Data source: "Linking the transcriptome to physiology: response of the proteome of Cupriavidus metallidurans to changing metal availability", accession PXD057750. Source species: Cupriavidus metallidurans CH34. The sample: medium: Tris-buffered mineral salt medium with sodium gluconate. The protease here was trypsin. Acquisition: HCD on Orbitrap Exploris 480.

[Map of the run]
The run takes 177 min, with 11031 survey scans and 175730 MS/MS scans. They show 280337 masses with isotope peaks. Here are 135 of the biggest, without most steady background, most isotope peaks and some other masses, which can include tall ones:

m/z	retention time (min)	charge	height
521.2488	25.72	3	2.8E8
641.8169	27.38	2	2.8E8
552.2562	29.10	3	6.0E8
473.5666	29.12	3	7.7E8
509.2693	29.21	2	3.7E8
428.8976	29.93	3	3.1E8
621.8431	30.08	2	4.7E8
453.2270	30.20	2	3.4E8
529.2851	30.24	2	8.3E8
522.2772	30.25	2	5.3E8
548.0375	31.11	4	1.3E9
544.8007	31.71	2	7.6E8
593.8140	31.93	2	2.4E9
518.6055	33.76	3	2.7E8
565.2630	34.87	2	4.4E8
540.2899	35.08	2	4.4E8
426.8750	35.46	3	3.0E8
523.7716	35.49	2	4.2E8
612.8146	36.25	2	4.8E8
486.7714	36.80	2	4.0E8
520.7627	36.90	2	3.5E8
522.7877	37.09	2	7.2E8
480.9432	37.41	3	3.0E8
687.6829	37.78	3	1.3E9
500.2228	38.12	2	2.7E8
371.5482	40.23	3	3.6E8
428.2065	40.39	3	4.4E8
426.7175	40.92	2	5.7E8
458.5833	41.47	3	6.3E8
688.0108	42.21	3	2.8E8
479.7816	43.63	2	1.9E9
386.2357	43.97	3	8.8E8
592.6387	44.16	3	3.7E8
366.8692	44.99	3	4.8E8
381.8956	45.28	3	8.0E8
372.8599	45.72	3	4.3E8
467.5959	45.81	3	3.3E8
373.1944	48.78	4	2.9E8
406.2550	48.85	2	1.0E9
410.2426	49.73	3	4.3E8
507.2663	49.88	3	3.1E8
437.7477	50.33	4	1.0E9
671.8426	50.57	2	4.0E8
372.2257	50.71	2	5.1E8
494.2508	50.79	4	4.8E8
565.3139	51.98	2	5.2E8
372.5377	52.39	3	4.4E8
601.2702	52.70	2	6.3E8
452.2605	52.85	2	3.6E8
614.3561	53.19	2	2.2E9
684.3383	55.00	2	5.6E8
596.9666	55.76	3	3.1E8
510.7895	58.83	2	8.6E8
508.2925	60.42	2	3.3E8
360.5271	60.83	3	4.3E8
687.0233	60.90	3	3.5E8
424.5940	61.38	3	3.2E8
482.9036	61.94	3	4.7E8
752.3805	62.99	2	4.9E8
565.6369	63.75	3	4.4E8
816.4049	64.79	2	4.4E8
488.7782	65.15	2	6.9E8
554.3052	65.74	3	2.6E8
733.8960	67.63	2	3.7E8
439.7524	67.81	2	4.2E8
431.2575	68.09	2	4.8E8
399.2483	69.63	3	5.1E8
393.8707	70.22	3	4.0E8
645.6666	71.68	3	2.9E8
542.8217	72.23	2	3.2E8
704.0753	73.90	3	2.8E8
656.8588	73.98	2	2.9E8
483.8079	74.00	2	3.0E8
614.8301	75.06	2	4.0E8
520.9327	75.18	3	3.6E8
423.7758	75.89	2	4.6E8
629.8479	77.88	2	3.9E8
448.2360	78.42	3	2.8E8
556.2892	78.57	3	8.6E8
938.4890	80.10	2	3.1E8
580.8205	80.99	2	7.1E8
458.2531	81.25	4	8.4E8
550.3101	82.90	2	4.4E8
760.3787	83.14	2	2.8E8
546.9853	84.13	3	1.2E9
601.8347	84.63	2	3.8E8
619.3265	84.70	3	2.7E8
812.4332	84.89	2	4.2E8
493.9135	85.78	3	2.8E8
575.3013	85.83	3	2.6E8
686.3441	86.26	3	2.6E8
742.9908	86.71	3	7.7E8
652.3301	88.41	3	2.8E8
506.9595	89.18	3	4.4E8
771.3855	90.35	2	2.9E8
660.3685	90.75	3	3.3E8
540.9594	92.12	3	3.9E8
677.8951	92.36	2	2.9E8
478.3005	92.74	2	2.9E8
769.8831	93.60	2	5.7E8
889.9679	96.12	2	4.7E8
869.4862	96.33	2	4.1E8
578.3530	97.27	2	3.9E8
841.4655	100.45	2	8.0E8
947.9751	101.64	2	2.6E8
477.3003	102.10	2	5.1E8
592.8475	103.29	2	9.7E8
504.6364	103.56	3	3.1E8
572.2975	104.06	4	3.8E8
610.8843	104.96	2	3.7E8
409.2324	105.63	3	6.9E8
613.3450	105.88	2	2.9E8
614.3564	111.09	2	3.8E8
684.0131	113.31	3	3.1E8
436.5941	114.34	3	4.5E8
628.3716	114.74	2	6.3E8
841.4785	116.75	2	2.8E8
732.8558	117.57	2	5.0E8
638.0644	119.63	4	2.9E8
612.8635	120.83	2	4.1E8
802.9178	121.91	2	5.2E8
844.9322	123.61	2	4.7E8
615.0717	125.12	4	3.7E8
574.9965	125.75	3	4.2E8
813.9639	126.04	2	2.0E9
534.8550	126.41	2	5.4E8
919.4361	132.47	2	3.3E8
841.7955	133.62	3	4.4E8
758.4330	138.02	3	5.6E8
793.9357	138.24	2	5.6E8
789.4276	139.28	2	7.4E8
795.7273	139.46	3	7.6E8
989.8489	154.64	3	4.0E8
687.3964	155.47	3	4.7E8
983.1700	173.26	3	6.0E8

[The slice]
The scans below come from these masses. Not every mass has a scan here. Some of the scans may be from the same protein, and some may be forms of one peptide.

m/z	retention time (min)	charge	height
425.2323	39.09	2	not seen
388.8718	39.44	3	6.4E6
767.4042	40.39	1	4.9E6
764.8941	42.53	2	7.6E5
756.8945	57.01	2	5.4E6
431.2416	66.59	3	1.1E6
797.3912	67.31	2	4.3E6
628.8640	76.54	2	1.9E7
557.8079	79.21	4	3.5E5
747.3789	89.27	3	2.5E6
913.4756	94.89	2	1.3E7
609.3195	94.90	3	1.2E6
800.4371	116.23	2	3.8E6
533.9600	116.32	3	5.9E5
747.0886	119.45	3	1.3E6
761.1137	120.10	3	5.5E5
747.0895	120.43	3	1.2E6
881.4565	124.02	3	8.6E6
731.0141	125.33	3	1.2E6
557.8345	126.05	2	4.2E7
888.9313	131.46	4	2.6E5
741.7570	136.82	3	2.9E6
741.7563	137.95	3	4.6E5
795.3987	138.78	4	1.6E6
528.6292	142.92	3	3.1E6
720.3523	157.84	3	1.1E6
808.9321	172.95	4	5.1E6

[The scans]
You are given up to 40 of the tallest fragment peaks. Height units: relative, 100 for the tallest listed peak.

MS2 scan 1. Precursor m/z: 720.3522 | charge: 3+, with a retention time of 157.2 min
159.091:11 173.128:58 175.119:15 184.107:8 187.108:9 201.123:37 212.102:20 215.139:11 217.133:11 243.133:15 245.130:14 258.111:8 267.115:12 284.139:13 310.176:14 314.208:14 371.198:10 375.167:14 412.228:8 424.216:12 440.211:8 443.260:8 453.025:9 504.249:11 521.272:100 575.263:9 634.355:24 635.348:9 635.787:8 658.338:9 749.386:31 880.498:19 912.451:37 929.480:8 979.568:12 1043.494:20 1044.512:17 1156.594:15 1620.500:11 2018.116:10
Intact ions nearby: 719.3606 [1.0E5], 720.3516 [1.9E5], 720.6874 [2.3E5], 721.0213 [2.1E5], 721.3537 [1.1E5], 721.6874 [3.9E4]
Call: SILEQSLMDVMYDLPNYK
P(correct): 99%
Other candidates: none
From: ATP-dependent Clp protease ATP-binding subunit ClpX (clpX, Q1LM63)
Peak labels: 310.176: y2, 424.216: y3, 521.272: y4, 634.355: y5, 749.386: y6, 912.451: y7, 1043.494: y8, 201.123: b2, 314.208: b3, 658.338: b6, 504.249: y4-NH3, 173.128: a2, 184.107: PN-CO internal, 212.102: PN internal, 215.139: LE-CO internal, 243.133: LE internal, 245.130: LM internal, 258.111: EQ internal, 375.167: PNY internal, 440.211: DLPN internal

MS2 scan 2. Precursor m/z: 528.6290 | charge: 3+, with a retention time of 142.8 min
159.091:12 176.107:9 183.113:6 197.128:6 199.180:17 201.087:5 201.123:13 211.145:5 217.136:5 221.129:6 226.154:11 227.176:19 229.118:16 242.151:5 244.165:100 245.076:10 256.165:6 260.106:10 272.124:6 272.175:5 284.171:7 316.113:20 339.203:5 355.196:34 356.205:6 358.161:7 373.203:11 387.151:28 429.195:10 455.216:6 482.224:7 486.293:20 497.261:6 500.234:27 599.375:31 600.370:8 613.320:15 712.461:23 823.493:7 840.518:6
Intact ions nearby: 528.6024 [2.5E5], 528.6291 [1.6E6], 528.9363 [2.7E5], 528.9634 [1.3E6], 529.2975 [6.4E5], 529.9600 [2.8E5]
Call: LDEAALMQILIEPK
P(correct): 99%
Other candidates: none
From: ATP-dependent Clp protease ATP-binding subunit ClpX (clpX, Q1LM63)
Peak labels: 244.165: y2, 373.203: y3, 486.293: y4, 599.375: y5, 712.461: y6, 840.518: y7, 229.118: b2, 358.161: b3, 429.195: b4, 500.234: b5, 613.320: b6, 226.154: y2-H2O, 355.196: y3-H2O, 823.493: y7-NH3, 482.224: b5-H2O, 201.123: a2, 199.180: IL-CO internal, 201.087: EA internal, 227.176: IL internal, 242.151: QI internal, 245.076: DE internal, 256.165: AAL internal, 260.106: MQ internal, 272.124: EAA internal, 316.113: DEA internal, 387.151: DEAA internal

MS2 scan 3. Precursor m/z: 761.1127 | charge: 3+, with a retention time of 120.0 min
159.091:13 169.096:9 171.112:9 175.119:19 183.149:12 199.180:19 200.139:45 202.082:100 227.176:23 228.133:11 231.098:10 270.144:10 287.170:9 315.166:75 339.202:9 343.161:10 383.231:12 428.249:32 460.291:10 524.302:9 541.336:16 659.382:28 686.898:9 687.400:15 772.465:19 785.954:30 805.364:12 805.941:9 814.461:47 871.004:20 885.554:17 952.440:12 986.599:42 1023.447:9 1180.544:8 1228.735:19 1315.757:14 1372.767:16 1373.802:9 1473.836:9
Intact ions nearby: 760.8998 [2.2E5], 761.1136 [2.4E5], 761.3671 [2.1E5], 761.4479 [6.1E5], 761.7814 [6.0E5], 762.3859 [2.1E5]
Call: SNILLIGPTGSGK(+57.02)TLLAQTLAR
P(correct): 75%
Other candidates: none of these (25%)
From: ATP-dependent Clp protease ATP-binding subunit ClpX (clpX, Q1LM63), if the peptide is right
Peak labels: 175.119: y1, 460.291: y4, 659.382: y6, 772.465: y7, 885.554: y8, 986.599: y9, 1228.735: y11, 1315.757: y12, 686.898: y13++, 1473.836: y14, 785.954: y15++, 814.461: y16++, 871.004: y17++, 202.082: b2, 315.166: b3, 428.249: b4, 541.336: b5, 805.941: y16-NH3++, 524.302: b5-NH3, 287.170: a3, 171.112: IG internal, 199.180: IL-CO internal, 200.139: NI-CO internal, 227.176: IL internal, 228.133: NI internal, 343.161: PTGS internal, 687.400: y13++ M+1

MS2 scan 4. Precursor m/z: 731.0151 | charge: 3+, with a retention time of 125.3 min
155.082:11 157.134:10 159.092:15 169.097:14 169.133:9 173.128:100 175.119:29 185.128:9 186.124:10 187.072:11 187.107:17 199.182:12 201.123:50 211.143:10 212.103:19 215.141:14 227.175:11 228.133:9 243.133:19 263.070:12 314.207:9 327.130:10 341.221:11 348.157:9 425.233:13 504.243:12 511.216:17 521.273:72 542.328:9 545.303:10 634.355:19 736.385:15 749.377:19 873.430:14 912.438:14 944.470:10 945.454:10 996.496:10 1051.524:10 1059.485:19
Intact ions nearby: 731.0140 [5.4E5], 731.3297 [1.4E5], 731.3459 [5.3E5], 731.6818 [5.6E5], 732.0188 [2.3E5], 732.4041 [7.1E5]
Relative to scan 1, this peptide measures about 31.99 Da heavier. The peaks in common include scan 1's b2, b3, y4, y5, y6 and y7.
Call: SILEQSLM(+15.99)DVM(+15.99)YDLPNYK
P(correct): 90%
Other candidates: none
From: ATP-dependent Clp protease ATP-binding subunit ClpX (clpX, Q1LM63)
Peak labels: 521.273: y4, 634.355: y5, 749.377: y6, 912.438: y7, 1059.485: y8, 201.123: b2, 314.207: b3, 504.243: y4-NH3, 425.233: b4-H2O, 173.128: a2, 199.182: IL-CO internal, 211.143: LP internal, 212.103: PN internal, 215.141: LE-CO internal, 227.175: IL internal, 243.133: LE internal, 263.070: M(+15.99)D internal, 348.157: SLM(+15.99) internal

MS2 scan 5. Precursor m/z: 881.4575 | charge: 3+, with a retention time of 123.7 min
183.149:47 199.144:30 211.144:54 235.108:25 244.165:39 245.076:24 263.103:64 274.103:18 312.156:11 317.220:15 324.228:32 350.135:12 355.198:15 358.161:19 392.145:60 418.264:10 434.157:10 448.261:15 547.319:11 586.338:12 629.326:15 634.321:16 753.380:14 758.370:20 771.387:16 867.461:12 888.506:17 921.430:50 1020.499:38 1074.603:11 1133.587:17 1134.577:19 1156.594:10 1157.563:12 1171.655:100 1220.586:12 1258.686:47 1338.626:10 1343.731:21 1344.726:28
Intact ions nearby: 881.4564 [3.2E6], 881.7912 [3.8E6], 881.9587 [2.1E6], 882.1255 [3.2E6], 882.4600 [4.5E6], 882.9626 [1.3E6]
Call: VVIDENTITGDAAPLLVYEEQQPK
P(correct): 90%
Other candidates: none
From: ATP-dependent Clp protease ATP-binding subunit ClpX (clpX, Q1LM63)
Peak labels: 244.165: y2, 629.326: y5, 758.370: y6, 921.430: y7, 1020.499: y8, 1133.587: y9, 1343.731: y11, 199.144: b2, 771.387: b7, 1157.563: b11, 355.198: y3-NH3, 753.380: b7-H2O, 274.103: TGD internal, 324.228: PLL internal, 358.161: IDE internal, 1344.726: y11 M+1

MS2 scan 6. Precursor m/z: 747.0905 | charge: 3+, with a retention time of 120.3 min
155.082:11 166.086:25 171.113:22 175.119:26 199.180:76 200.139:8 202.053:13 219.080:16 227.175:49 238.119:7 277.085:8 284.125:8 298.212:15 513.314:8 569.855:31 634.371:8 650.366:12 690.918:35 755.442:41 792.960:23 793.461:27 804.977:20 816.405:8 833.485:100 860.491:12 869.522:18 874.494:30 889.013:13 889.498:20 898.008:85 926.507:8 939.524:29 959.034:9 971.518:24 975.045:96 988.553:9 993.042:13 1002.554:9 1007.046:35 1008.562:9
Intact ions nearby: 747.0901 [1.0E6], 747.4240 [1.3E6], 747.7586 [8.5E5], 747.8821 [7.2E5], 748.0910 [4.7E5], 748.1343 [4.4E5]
Call: LLAM(+15.99)EGVELEIRPAALSAIAR
P(correct): 99%
Other candidates: none
From: ATP-dependent Clp protease ATP-binding subunit ClpX (clpX, Q1LM63)
Peak labels: 175.119: y1, 869.522: y9, 513.314: y10++, 569.855: y11++, 634.371: y12++, 690.918: y13++, 755.442: y14++, 804.977: y15++, 833.485: y16++, 898.008: y17++, 971.518: y18++, 1007.046: y19++, 227.175: b2, 298.212: b3, 889.498: y17-NH3++, 939.524: y18-CH4SO++, 975.045: y19-CH4SO++, 988.553: b19-H2O++, 199.180: a2, 219.080: AM(+15.99) internal, 277.085: M(+15.99)E internal

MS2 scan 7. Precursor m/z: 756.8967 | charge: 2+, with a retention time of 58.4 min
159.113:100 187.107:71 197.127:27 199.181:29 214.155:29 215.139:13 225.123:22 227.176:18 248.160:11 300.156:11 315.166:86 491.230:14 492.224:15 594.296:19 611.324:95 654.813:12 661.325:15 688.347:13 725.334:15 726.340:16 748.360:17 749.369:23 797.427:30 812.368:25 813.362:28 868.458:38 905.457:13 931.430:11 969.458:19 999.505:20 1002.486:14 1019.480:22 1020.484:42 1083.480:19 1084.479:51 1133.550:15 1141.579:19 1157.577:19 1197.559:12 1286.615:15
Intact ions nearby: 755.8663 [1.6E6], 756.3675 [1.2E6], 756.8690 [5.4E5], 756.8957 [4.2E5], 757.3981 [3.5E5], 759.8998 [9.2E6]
Call: LIEGTMASVPPQGGR
P(correct): 90%
Other candidates: none
From: ATP-dependent Clp protease ATP-binding subunit ClpX (clpX, Q1LM63)
Peak labels: 611.324: y6, 797.427: y8, 868.458: y9, 1157.577: y12, 1286.615: y13, 227.176: b2, 999.505: b10, 594.296: y6-NH3, 199.181: a2, 300.156: IEG internal

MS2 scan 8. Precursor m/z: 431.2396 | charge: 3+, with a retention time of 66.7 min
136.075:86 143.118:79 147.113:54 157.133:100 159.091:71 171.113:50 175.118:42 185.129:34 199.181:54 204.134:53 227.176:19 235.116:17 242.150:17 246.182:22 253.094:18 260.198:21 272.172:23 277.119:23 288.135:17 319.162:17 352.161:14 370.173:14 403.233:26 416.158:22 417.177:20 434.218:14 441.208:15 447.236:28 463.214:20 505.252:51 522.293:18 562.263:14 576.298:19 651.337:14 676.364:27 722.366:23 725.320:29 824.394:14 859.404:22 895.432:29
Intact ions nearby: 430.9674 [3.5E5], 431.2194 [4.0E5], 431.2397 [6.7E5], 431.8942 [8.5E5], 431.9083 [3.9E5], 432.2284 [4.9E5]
Call: ILAVAVYN(+0.98)HYK
P(correct): 99%
Other candidates: none
From: ATP-dependent Clp protease ATP-binding subunit ClpX (clpX, Q1LM63)
Peak labels: 147.113: y1, 447.236: y3, 562.263: y4, 725.320: y5, 824.394: y6, 895.432: y7, 227.176: b2, 199.181: a2, 242.150: AVA internal, 416.158: YN(+0.98)H internal, 136.075: immonium Y

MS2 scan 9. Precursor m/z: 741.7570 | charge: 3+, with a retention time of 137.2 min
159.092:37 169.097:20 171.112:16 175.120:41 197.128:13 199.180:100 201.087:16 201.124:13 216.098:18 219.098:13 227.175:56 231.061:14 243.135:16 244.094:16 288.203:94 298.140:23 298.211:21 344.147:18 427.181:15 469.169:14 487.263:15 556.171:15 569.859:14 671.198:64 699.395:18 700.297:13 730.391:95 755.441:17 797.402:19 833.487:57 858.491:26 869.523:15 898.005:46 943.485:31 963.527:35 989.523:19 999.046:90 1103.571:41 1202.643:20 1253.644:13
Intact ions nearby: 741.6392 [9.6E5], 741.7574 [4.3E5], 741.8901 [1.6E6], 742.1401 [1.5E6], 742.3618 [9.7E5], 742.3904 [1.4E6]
Relative to scan 6, this peptide measures about 16.00 Da lighter. Recurring here: that scan's b2, b3, y1, y9, y11++, y14++, y16++ and y17++. Shifted by that mass, divided by the ion's charge: scan 6's y18++ to 963.527, y19++ to 999.046.
Call: LLAMEGVELEIRPAALSAIAR
P(correct): 90%
Other candidates: none
From: ATP-dependent Clp protease ATP-binding subunit ClpX (clpX, Q1LM63)
Peak labels: 175.120: y1, 869.523: y9, 569.859: y11++, 755.441: y14++, 833.487: y16++, 898.005: y17++, 963.527: y18++, 999.046: y19++, 227.175: b2, 298.211: b3, 199.180: a2

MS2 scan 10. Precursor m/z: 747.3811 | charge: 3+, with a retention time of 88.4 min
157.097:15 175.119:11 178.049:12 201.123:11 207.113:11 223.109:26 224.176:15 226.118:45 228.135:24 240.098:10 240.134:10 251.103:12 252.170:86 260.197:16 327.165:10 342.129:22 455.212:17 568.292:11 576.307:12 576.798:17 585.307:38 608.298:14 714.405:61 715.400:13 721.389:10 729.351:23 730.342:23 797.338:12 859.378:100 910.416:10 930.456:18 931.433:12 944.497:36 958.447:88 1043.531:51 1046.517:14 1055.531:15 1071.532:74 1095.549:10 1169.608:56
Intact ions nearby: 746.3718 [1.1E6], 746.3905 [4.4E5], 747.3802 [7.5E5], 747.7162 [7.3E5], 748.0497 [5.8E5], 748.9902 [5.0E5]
Call: EEREVSEVLPQTEPEDLIK
P(correct): 90%
Other candidates: none
From: ATP-dependent Clp protease ATP-binding subunit ClpX (clpX, Q1LM63)
Peak labels: 260.197: y2, 714.405: y6, 944.497: y8, 1169.608: y10, 585.307: y10++, 730.342: b6, 859.378: b7, 958.447: b8, 1071.532: b9, 1055.531: y9-NH3, 576.307: y10-H2O++, 576.798: y10-NH3++, 930.456: a8, 226.118: PQ internal, 327.165: PQT internal, 342.129: PED internal, 455.212: PEDL internal

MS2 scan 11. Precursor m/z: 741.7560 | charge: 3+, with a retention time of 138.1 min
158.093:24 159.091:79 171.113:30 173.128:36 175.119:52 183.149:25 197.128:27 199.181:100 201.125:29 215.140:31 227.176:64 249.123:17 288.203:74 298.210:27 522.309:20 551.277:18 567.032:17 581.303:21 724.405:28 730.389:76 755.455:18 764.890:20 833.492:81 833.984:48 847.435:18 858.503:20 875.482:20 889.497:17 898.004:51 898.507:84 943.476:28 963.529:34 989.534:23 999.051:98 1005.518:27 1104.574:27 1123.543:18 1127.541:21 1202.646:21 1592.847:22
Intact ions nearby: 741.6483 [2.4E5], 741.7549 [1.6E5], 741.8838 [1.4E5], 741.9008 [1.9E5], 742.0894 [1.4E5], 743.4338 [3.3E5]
The same precursor as scan 9. Recurring here: that scan's b2, b3, y1, y14++, y16++, y17++, y18++ and y19++.
Call: LLAMEGVELEIRPAALSAIAR
P(correct): 90%
Other candidates: none
From: ATP-dependent Clp protease ATP-binding subunit ClpX (clpX, Q1LM63)
Peak labels: 175.119: y1, 755.455: y14++, 833.492: y16++, 898.004: y17++, 963.529: y18++, 999.051: y19++, 227.176: b2, 298.210: b3, 158.093: y1-NH3, 889.497: y17-NH3++, 199.181: a2, 898.507: y17++ M+1

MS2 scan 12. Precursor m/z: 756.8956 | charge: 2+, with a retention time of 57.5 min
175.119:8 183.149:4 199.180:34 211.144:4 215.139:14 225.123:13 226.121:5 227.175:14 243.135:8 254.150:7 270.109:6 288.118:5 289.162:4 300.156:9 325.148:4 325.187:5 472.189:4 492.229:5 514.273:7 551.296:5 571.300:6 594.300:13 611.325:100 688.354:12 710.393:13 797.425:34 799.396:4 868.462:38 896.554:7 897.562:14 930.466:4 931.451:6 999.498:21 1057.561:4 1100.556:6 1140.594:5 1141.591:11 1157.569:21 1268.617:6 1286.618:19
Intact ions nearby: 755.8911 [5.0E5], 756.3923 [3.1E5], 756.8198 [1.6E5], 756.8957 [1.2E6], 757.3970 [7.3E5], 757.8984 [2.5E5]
Same precursor as scan 7. Recurring here: that scan's b2, y6, y8, y9, y12 and y13.
Call: LIEGTMASVPPQGGR
P(correct): 99%
Other candidates: none
From: ATP-dependent Clp protease ATP-binding subunit ClpX (clpX, Q1LM63)
Peak labels: 175.119: y1, 289.162: y3, 514.273: y5, 611.325: y6, 710.393: y7, 797.425: y8, 868.462: y9, 1100.556: y11, 1157.569: y12, 1286.618: y13, 227.175: b2, 594.300: y6-NH3, 199.180: a2, 270.109: EGT-H2O internal, 288.118: EGT internal
Apparently also in the isolation window: ELGAPLNQPVTEDK, 2+, precursor 755.89. Ions: 243.135: b2, 300.156: b3, 492.229: y4, 688.354: y6, 1140.594: y10

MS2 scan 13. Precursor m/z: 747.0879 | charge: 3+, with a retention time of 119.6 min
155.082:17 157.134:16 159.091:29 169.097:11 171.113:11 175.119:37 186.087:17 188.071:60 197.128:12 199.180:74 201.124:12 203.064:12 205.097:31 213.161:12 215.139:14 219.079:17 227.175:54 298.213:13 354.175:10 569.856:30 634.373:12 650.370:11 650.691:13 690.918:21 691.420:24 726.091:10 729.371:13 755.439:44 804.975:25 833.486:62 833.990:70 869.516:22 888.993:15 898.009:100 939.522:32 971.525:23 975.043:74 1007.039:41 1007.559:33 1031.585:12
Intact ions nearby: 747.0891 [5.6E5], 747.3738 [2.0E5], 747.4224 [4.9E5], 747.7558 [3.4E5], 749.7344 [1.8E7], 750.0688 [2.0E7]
Same precursor as scan 6. Recurring here: that scan's y12++, y13++, y14++, y15++, y16++, y17++, y18++ and y19++.
Call: LLAM(+15.99)EGVELEIRPAALSAIAR
P(correct): 99%
Other candidates: none
From: ATP-dependent Clp protease ATP-binding subunit ClpX (clpX, Q1LM63)
Peak labels: 175.119: y1, 869.516: y9, 569.856: y11++, 634.373: y12++, 690.918: y13++, 755.439: y14++, 804.975: y15++, 833.486: y16++, 898.009: y17++, 971.525: y18++, 1007.039: y19++, 227.175: b2, 298.213: b3, 888.993: y17-H2O++, 939.522: y18-CH4SO++, 975.043: y19-CH4SO++, 199.180: a2, 169.097: PA internal, 201.124: LS internal, 219.079: AM(+15.99) internal, 691.420: y13++ M+1, 833.990: y16++ M+1

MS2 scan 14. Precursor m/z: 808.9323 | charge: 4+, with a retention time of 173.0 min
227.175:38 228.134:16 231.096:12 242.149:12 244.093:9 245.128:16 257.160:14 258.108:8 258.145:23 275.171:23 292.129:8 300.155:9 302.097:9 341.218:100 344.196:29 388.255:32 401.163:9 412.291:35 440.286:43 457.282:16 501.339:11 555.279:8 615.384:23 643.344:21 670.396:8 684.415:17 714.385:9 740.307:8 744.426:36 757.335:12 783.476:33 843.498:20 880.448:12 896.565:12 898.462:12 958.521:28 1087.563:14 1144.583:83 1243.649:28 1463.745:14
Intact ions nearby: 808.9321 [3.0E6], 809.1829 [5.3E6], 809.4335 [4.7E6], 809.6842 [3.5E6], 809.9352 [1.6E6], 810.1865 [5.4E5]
Call: LLNVPFVIADATTLTEAGYVGEDVENIIQK
P(correct): 99%
Other candidates: none
From: ATP-dependent Clp protease ATP-binding subunit ClpX (clpX, Q1LM63)
Peak labels: 275.171: y2, 388.255: y3, 501.339: y4, 615.384: y5, 744.426: y6, 843.498: y7, 958.521: y8, 1087.563: y9, 1144.583: y10, 1243.649: y11, 1463.745: y13, 227.175: b2, 341.218: b3, 440.286: b4, 684.415: b6, 783.476: b7, 896.565: b8, 257.160: y2-H2O, 258.145: y2-NH3, 412.291: a4, 228.134: LN internal, 231.096: TE internal, 242.149: IQ internal, 244.093: EN internal, 245.128: PF internal, 258.108: ADA internal, 292.129: AGY internal, 300.155: IAD internal, 302.097: GED internal, 344.196: VPF internal, 401.163: VGED internal, 457.282: PFVI internal, 643.344: PFVIAD internal

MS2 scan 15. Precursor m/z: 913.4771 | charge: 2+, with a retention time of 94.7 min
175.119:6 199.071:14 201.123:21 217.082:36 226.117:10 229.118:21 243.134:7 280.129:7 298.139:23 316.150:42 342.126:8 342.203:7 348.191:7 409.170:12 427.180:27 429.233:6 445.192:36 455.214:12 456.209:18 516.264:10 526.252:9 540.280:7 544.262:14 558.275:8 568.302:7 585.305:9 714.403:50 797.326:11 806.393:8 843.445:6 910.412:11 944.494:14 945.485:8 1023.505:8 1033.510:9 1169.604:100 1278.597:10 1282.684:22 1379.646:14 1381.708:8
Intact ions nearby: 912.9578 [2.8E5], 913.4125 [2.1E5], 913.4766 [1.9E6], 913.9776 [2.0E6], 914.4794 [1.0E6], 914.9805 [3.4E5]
Relative to scan 10, this peptide measures about 414.18 Da lighter. The peaks in common include scan 10's y6, y8, y10 and y10++. Shifted by that mass: scan 10's b7 to 445.192 (b4 here), b8 to 544.262 (b5 here).
Call: EVSEVLPQTEPEDLIK
P(correct): 99%
Other candidates: none
From: ATP-dependent Clp protease ATP-binding subunit ClpX (clpX, Q1LM63)
Peak labels: 714.403: y6, 843.445: y7, 944.494: y8, 1169.604: y10, 585.305: y10++, 1282.684: y11, 229.118: b2, 316.150: b3, 445.192: b4, 544.262: b5, 298.139: b3-H2O, 427.180: b4-H2O, 526.252: b5-H2O, 201.123: a2, 516.264: a5, 199.071: SE-H2O internal, 217.082: SE internal, 226.117: PQ internal, 342.126: PED internal, 342.203: EVL internal, 429.233: SEVL internal, 455.214: PEDL internal, 456.209: PQTE internal

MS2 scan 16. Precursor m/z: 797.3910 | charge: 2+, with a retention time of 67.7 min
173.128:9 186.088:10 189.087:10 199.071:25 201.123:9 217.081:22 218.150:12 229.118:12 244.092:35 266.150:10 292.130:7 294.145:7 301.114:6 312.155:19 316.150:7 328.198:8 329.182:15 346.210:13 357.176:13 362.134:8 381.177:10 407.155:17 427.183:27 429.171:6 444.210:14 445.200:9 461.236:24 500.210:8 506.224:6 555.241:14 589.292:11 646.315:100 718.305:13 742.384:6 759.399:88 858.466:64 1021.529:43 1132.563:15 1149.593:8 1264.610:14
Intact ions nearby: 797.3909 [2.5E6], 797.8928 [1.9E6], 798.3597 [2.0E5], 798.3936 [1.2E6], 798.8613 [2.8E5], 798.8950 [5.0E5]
Call: ESLDQYVIGQDQAK
P(correct): 99%
Other candidates: none
From: ATP-dependent Clp protease ATP-binding subunit ClpX (clpX, Q1LM63)
Peak labels: 218.150: y2, 346.210: y3, 461.236: y4, 589.292: y5, 646.315: y6, 759.399: y7, 858.466: y8, 1021.529: y9, 1149.593: y10, 1264.610: y11, 217.081: b2, 201.123: y2-NH3, 328.198: y3-H2O, 329.182: y3-NH3, 444.210: y4-NH3, 1132.563: y10-NH3, 199.071: b2-H2O, 312.155: b3-H2O, 427.183: b4-H2O, 555.241: b5-H2O, 718.305: b6-H2O, 189.087: a2, 186.088: GQ internal, 229.118: LD internal, 244.092: DQ internal, 292.130: QY internal, 301.114: GQD internal, 316.150: SLD internal, 357.176: LDQ internal, 407.155: DQY internal, 429.171: GQDQ internal, 506.224: DQYV internal

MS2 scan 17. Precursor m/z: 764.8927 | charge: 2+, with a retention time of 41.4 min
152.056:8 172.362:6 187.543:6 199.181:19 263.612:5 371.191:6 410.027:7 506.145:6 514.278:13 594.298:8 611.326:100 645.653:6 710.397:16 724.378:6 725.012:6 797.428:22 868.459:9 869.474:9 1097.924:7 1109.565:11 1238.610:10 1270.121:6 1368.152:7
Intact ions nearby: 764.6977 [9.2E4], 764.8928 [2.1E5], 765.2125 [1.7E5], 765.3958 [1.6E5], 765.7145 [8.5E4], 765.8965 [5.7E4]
Relative to scan 7, the neutral mass is about 15.99 Da heavier. The peaks in common include that scan's y6, y8 and y9.
Call: LIEGTM(+15.99)ASVPPQGGR
P(correct): 90%
Other candidates: none
From: ATP-dependent Clp protease ATP-binding subunit ClpX (clpX, Q1LM63)
Peak labels: 611.326: y6, 710.397: y7, 797.428: y8, 868.459: y9, 514.278: b5, 594.298: y6-NH3, 1109.565: y12-CH4SO, 1238.610: y13-CH4SO, 199.181: a2

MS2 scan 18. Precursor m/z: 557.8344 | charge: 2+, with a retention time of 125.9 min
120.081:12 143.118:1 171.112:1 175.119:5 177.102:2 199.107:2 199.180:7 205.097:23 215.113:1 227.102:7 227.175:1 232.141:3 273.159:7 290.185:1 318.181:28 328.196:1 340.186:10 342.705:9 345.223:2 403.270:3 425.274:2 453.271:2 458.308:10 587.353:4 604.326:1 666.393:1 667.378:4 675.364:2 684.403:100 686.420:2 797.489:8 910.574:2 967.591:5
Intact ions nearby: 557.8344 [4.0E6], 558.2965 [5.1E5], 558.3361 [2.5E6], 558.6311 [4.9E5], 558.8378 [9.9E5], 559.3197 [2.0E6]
Call: FGLIPELIGR
P(correct): 99%
Other candidates: none
From: ATP-dependent Clp protease ATP-binding subunit ClpX (clpX, Q1LM63)
Peak labels: 175.119: y1, 232.141: y2, 345.223: y3, 458.308: y4, 587.353: y5, 684.403: y6, 342.705: y6++, 797.489: y7, 910.574: y8, 967.591: y9, 205.097: b2, 318.181: b3, 215.113: y2-NH3, 328.196: y3-NH3, 666.393: y6-H2O, 667.378: y6-NH3, 177.102: a2, 290.185: a3, 143.118: GL-CO internal, 171.112: GL internal, 199.107: PE-CO internal, 199.180: LI-CO internal, 227.102: PE internal, 227.175: LI internal, 340.186: IPE internal, 453.271: LIPE internal, 120.081: immonium F

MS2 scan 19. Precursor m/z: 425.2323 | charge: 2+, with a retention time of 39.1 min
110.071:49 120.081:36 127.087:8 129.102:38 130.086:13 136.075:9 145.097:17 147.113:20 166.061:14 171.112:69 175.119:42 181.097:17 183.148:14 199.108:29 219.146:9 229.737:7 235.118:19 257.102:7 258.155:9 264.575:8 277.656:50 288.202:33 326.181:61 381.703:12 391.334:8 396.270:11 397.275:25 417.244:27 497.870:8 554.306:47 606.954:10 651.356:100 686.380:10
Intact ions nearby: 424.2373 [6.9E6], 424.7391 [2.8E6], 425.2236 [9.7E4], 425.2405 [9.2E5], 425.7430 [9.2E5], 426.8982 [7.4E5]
Call: PTPHEIR
P(correct): 99%
Other candidates: none
From: ATP-dependent Clp protease ATP-binding subunit ClpX (clpX, Q1LM63)
Peak labels: 175.119: y1, 288.202: y2, 417.244: y3, 554.306: y4, 277.656: y4++, 651.356: y5, 326.181: y5++, 199.108: b2, 181.097: b2-H2O, 171.112: a2, 235.118: PH internal, 110.071: immonium H

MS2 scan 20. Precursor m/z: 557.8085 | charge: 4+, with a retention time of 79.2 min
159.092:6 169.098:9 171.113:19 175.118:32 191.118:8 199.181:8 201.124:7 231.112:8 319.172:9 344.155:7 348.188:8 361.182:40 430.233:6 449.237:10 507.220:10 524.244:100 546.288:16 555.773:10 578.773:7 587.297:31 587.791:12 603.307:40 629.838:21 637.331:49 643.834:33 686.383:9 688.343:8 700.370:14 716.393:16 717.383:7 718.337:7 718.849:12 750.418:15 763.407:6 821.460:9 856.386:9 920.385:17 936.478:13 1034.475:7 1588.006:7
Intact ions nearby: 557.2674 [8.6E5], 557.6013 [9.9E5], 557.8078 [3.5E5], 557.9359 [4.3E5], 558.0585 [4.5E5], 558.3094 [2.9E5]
Call: K(+57.02)DDVELSKSNILLIGPTGSGK
P(correct): 20%
Other candidates: KDDVELSK(+57.02)SNILLIGPTGSGK (15%); none of these (65%)
From: ATP-dependent Clp protease ATP-binding subunit ClpX (clpX, Q1LM63), if the peptide is right
Peak labels, assuming the first: 348.188: y4, 449.237: y5, 546.288: y6, 603.307: y7, 716.393: y8, 587.297: b10++, 643.834: b11++, 700.370: b12++, 578.773: b10-NH3++

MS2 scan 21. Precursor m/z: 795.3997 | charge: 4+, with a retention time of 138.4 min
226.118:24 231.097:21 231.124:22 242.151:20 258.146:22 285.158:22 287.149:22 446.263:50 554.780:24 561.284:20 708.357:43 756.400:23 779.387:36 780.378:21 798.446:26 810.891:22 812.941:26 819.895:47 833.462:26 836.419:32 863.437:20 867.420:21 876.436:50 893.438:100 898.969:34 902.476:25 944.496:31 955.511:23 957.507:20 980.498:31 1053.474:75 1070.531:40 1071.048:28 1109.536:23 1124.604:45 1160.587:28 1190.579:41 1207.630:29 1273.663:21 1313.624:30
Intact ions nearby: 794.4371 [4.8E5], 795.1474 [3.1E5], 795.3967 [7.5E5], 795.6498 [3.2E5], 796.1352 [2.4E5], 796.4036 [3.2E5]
Call: KHPNQDFLQVDTTNILFIC(+57.02)GGAFDGLEK picked at isotope +1
P(correct): 99%
Other candidates: none
From: ATP-dependent Clp protease ATP-binding subunit ClpX (clpX, Q1LM63)
Peak labels: 446.263: y4, 561.284: y5, 708.357: y6, 779.387: y7, 836.419: y8, 893.438: y9, 1053.474: y10, 1313.624: y12, 867.420: b7, 980.498: b8, 554.780: b9++, 1207.630: b10, 819.895: b14++, 876.436: b15++, 258.146: y2-H2O, 1190.579: b10-NH3, 810.891: b14-H2O++, 242.151: LQ internal

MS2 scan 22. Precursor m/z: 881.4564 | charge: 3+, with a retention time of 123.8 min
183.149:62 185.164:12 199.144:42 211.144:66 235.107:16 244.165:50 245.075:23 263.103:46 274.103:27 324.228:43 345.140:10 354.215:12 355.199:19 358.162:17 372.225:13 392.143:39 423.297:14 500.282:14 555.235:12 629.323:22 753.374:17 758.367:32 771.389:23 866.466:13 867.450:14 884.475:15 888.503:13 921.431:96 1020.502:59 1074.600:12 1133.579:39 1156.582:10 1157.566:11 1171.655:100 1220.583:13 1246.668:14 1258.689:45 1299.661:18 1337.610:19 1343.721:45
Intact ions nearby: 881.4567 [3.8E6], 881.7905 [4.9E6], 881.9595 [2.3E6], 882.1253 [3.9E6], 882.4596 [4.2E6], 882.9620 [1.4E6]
Same precursor as scan 5 and at about the same time. Shared peaks include scan 5's b11, y2, y5, y6, y7, y8, y9 and y11.
Call: VVIDENTITGDAAPLLVYEEQQPK
P(correct): 99%
Other candidates: none
From: ATP-dependent Clp protease ATP-binding subunit ClpX (clpX, Q1LM63)
Peak labels: 244.165: y2, 372.225: y3, 500.282: y4, 629.323: y5, 758.367: y6, 921.431: y7, 1020.502: y8, 1133.579: y9, 1246.668: y10, 1343.721: y11, 199.144: b2, 771.389: b7, 884.475: b8, 1157.566: b11, 354.215: y3-H2O, 355.199: y3-NH3, 753.374: b7-H2O, 866.466: b8-H2O, 867.450: b8-NH3, 183.149: PL-CO internal, 211.144: PL internal, 245.075: DE internal, 274.103: TGD internal, 324.228: PLL internal, 345.140: ENT internal, 358.162: IDE internal, 423.297: PLLV internal

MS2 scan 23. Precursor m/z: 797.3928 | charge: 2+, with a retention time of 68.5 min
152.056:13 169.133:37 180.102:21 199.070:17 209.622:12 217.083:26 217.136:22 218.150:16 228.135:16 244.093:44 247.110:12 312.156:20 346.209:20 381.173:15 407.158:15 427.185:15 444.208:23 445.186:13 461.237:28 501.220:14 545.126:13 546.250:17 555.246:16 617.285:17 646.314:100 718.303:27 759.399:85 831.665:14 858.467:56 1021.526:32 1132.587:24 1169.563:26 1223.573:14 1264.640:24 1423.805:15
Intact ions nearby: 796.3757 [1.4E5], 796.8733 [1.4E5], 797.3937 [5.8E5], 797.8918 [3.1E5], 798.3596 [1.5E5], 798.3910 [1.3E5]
The same precursor as scan 16. Recurring here: scan 16's b2, y2, y3, y4, y6, y7, y8 and y9.
Call: ESLDQYVIGQDQAK
P(correct): 99%
Other candidates: none
From: ATP-dependent Clp protease ATP-binding subunit ClpX (clpX, Q1LM63)
Peak labels: 218.150: y2, 346.209: y3, 461.237: y4, 646.314: y6, 759.399: y7, 858.467: y8, 1021.526: y9, 217.083: b2, 445.186: b4, 444.208: y4-NH3, 199.070: b2-H2O, 312.156: b3-H2O, 427.185: b4-H2O, 555.246: b5-H2O, 718.303: b6-H2O, 244.093: DQ internal, 407.158: DQY internal

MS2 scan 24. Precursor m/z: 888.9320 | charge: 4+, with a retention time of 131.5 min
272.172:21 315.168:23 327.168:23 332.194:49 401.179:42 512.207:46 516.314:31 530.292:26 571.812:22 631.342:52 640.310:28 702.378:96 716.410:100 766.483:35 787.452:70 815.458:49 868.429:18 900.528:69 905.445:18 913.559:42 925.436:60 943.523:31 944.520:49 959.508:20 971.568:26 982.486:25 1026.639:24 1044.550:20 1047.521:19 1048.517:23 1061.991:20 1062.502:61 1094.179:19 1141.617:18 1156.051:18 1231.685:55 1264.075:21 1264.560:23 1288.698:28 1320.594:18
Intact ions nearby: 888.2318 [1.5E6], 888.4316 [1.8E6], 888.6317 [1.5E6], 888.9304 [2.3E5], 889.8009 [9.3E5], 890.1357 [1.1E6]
Call: KLIAGPSVFIC(+57.02)DEC(+57.02)IDLC(+57.02)NEIIRDEASATDK
P(correct): 60%
Other candidates: none of these (40%)
From: ATP-dependent Clp protease ATP-binding subunit ClpX (clpX, Q1LM63), if the peptide is right
Peak labels: 925.436: y16++, 1061.991: y18++, 1320.594: y22++, 766.483: b8, 913.559: b9, 1026.639: b10
Apparently also in the isolation window: AKPDGYTLLMTSTGPYAIAPALYPR, 3+, precursor 889.80. Ions: 272.172: y2, 716.410: y6, 787.452: y7, 900.528: y8, 971.568: y9, 1231.685: y11

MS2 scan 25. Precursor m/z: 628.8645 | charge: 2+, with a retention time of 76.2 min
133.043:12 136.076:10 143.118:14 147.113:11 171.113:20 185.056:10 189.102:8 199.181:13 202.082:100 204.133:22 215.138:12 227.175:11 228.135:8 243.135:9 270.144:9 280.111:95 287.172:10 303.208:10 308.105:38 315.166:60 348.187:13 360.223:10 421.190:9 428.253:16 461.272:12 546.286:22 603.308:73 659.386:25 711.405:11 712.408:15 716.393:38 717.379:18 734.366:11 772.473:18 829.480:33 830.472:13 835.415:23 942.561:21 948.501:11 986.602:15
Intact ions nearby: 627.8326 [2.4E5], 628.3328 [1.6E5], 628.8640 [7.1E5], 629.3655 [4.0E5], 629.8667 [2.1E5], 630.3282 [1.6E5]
Call: SNILLIGPTGSGK
P(correct): 99%
Other candidates: none
From: ATP-dependent Clp protease ATP-binding subunit ClpX (clpX, Q1LM63)
Peak labels: 147.113: y1, 204.133: y2, 348.187: y4, 546.286: y6, 603.308: y7, 716.393: y8, 829.480: y9, 942.561: y10, 202.082: b2, 315.166: b3, 428.253: b4, 185.056: b2-NH3, 287.172: a3, 143.118: IG-CO internal, 171.113: IG internal, 199.181: IL-CO internal, 227.175: IL internal, 228.135: NI internal

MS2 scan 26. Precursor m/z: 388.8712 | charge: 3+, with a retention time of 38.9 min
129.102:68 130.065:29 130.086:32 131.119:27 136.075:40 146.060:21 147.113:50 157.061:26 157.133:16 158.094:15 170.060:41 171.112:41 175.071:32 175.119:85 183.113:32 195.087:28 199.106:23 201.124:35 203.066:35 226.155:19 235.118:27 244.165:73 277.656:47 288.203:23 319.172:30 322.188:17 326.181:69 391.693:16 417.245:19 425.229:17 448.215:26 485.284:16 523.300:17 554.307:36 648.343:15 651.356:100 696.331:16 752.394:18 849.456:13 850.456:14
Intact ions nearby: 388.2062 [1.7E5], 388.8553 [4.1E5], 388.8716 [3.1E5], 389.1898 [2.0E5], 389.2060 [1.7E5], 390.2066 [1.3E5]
Against scan 19, this peptide measures about 315.14 Da heavier. The peaks in common include that scan's y1, y2, y3, y4, y4++, y5 and y5++.
Call: SDLPTPHEIR
P(correct): 99%
Other candidates: none
From: ATP-dependent Clp protease ATP-binding subunit ClpX (clpX, Q1LM63)
Peak labels: 175.119: y1, 288.203: y2, 417.245: y3, 554.307: y4, 277.656: y4++, 651.356: y5, 326.181: y5++, 849.456: y7, 425.229: y7++, 203.066: b2, 158.094: y1-NH3, 175.071: a2

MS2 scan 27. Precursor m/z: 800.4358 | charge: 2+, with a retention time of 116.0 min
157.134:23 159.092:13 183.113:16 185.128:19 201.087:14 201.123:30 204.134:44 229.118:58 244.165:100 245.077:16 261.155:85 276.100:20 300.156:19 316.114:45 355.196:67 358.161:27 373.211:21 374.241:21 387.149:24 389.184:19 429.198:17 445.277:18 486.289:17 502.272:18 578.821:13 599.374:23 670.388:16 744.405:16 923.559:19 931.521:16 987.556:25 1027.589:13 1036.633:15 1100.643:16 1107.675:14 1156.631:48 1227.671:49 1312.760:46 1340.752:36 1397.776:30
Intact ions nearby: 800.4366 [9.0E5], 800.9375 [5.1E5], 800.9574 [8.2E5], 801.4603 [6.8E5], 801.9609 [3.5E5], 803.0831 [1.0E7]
Against scan 2, the neutral mass is about 15.99 Da heavier. The peaks in common include scan 2's b2, b3, b4, y2, y3, y4 and y5.
Call: LDEAALM(+15.99)QILIEPK
P(correct): 99%
Other candidates: none
From: ATP-dependent Clp protease ATP-binding subunit ClpX (clpX, Q1LM63)
Peak labels: 244.165: y2, 373.211: y3, 486.289: y4, 599.374: y5, 987.556: y8, 1100.643: y9, 229.118: b2, 358.161: b3, 429.198: b4, 1227.671: b11, 355.196: y3-H2O, 923.559: y8-CH4SO, 1036.633: y9-CH4SO, 1107.675: y10-CH4SO, 201.123: a2, 316.114: DEA internal, 387.149: DEAA internal, 389.184: LM(+15.99)Q internal, 502.272: LM(+15.99)QI internal

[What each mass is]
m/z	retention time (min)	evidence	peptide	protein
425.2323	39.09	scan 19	PTPHEIR	clpX
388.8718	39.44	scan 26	SDLPTPHEIR	clpX
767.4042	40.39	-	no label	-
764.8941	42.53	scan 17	LIEGTM(+15.99)ASVPPQGGR	clpX
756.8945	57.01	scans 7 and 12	LIEGTMASVPPQGGR	clpX
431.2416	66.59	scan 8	ILAVAVYN(+0.98)HYK	clpX
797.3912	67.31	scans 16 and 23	ESLDQYVIGQDQAK	clpX
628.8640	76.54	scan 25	SNILLIGPTGSGK	clpX
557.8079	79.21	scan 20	K(+57.02)DDVELSKSNILLIGPTGSGK (only a guess)	clpX, if the peptide is right
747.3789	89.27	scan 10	EEREVSEVLPQTEPEDLIK	clpX
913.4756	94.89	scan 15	EVSEVLPQTEPEDLIK	clpX
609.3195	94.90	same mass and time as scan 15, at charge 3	EVSEVLPQTEPEDLIK	clpX
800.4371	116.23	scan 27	LDEAALM(+15.99)QILIEPK	clpX
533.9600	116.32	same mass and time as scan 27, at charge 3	LDEAALM(+15.99)QILIEPK	clpX
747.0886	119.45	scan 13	LLAM(+15.99)EGVELEIRPAALSAIAR	clpX
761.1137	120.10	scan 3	SNILLIGPTGSGK(+57.02)TLLAQTLAR (uncertain)	clpX, if the peptide is right
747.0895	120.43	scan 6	LLAM(+15.99)EGVELEIRPAALSAIAR	clpX
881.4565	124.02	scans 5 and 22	VVIDENTITGDAAPLLVYEEQQPK	clpX
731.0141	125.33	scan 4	SILEQSLM(+15.99)DVM(+15.99)YDLPNYK	clpX
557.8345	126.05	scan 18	FGLIPELIGR	clpX
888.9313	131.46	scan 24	KLIAGPSVFIC(+57.02)DEC(+57.02)IDLC(+57.02)NEIIRDEASATDK (uncertain)	clpX, if the peptide is right
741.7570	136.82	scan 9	LLAMEGVELEIRPAALSAIAR	clpX
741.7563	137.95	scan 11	LLAMEGVELEIRPAALSAIAR	clpX
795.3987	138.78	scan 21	KHPNQDFLQVDTTNILFIC(+57.02)GGAFDGLEK picked at isotope +1	clpX
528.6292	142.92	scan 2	LDEAALMQILIEPK	clpX
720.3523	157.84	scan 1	SILEQSLMDVMYDLPNYK	clpX
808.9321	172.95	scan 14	LLNVPFVIADATTLTEAGYVGEDVENIIQK	clpX

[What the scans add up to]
- Scans 1, 2, 4, 5, 6, 7, 8, 9, 10, 11, 12, 13, 14, 15, 16, 17, 18, 19, 21, 22, 23, 25, 26 and 27: 15 peptides of ATP-dependent Clp protease ATP-binding subunit ClpX (clpX, Q1LM63). These scans cover residues 65-88, 90-100, 116-128, 138-167, 217-259, 280-308, 318-331, 341-361, 375-392 and 397-420 of its 425 residues. Scans 3, 20 and 24 may belong here too.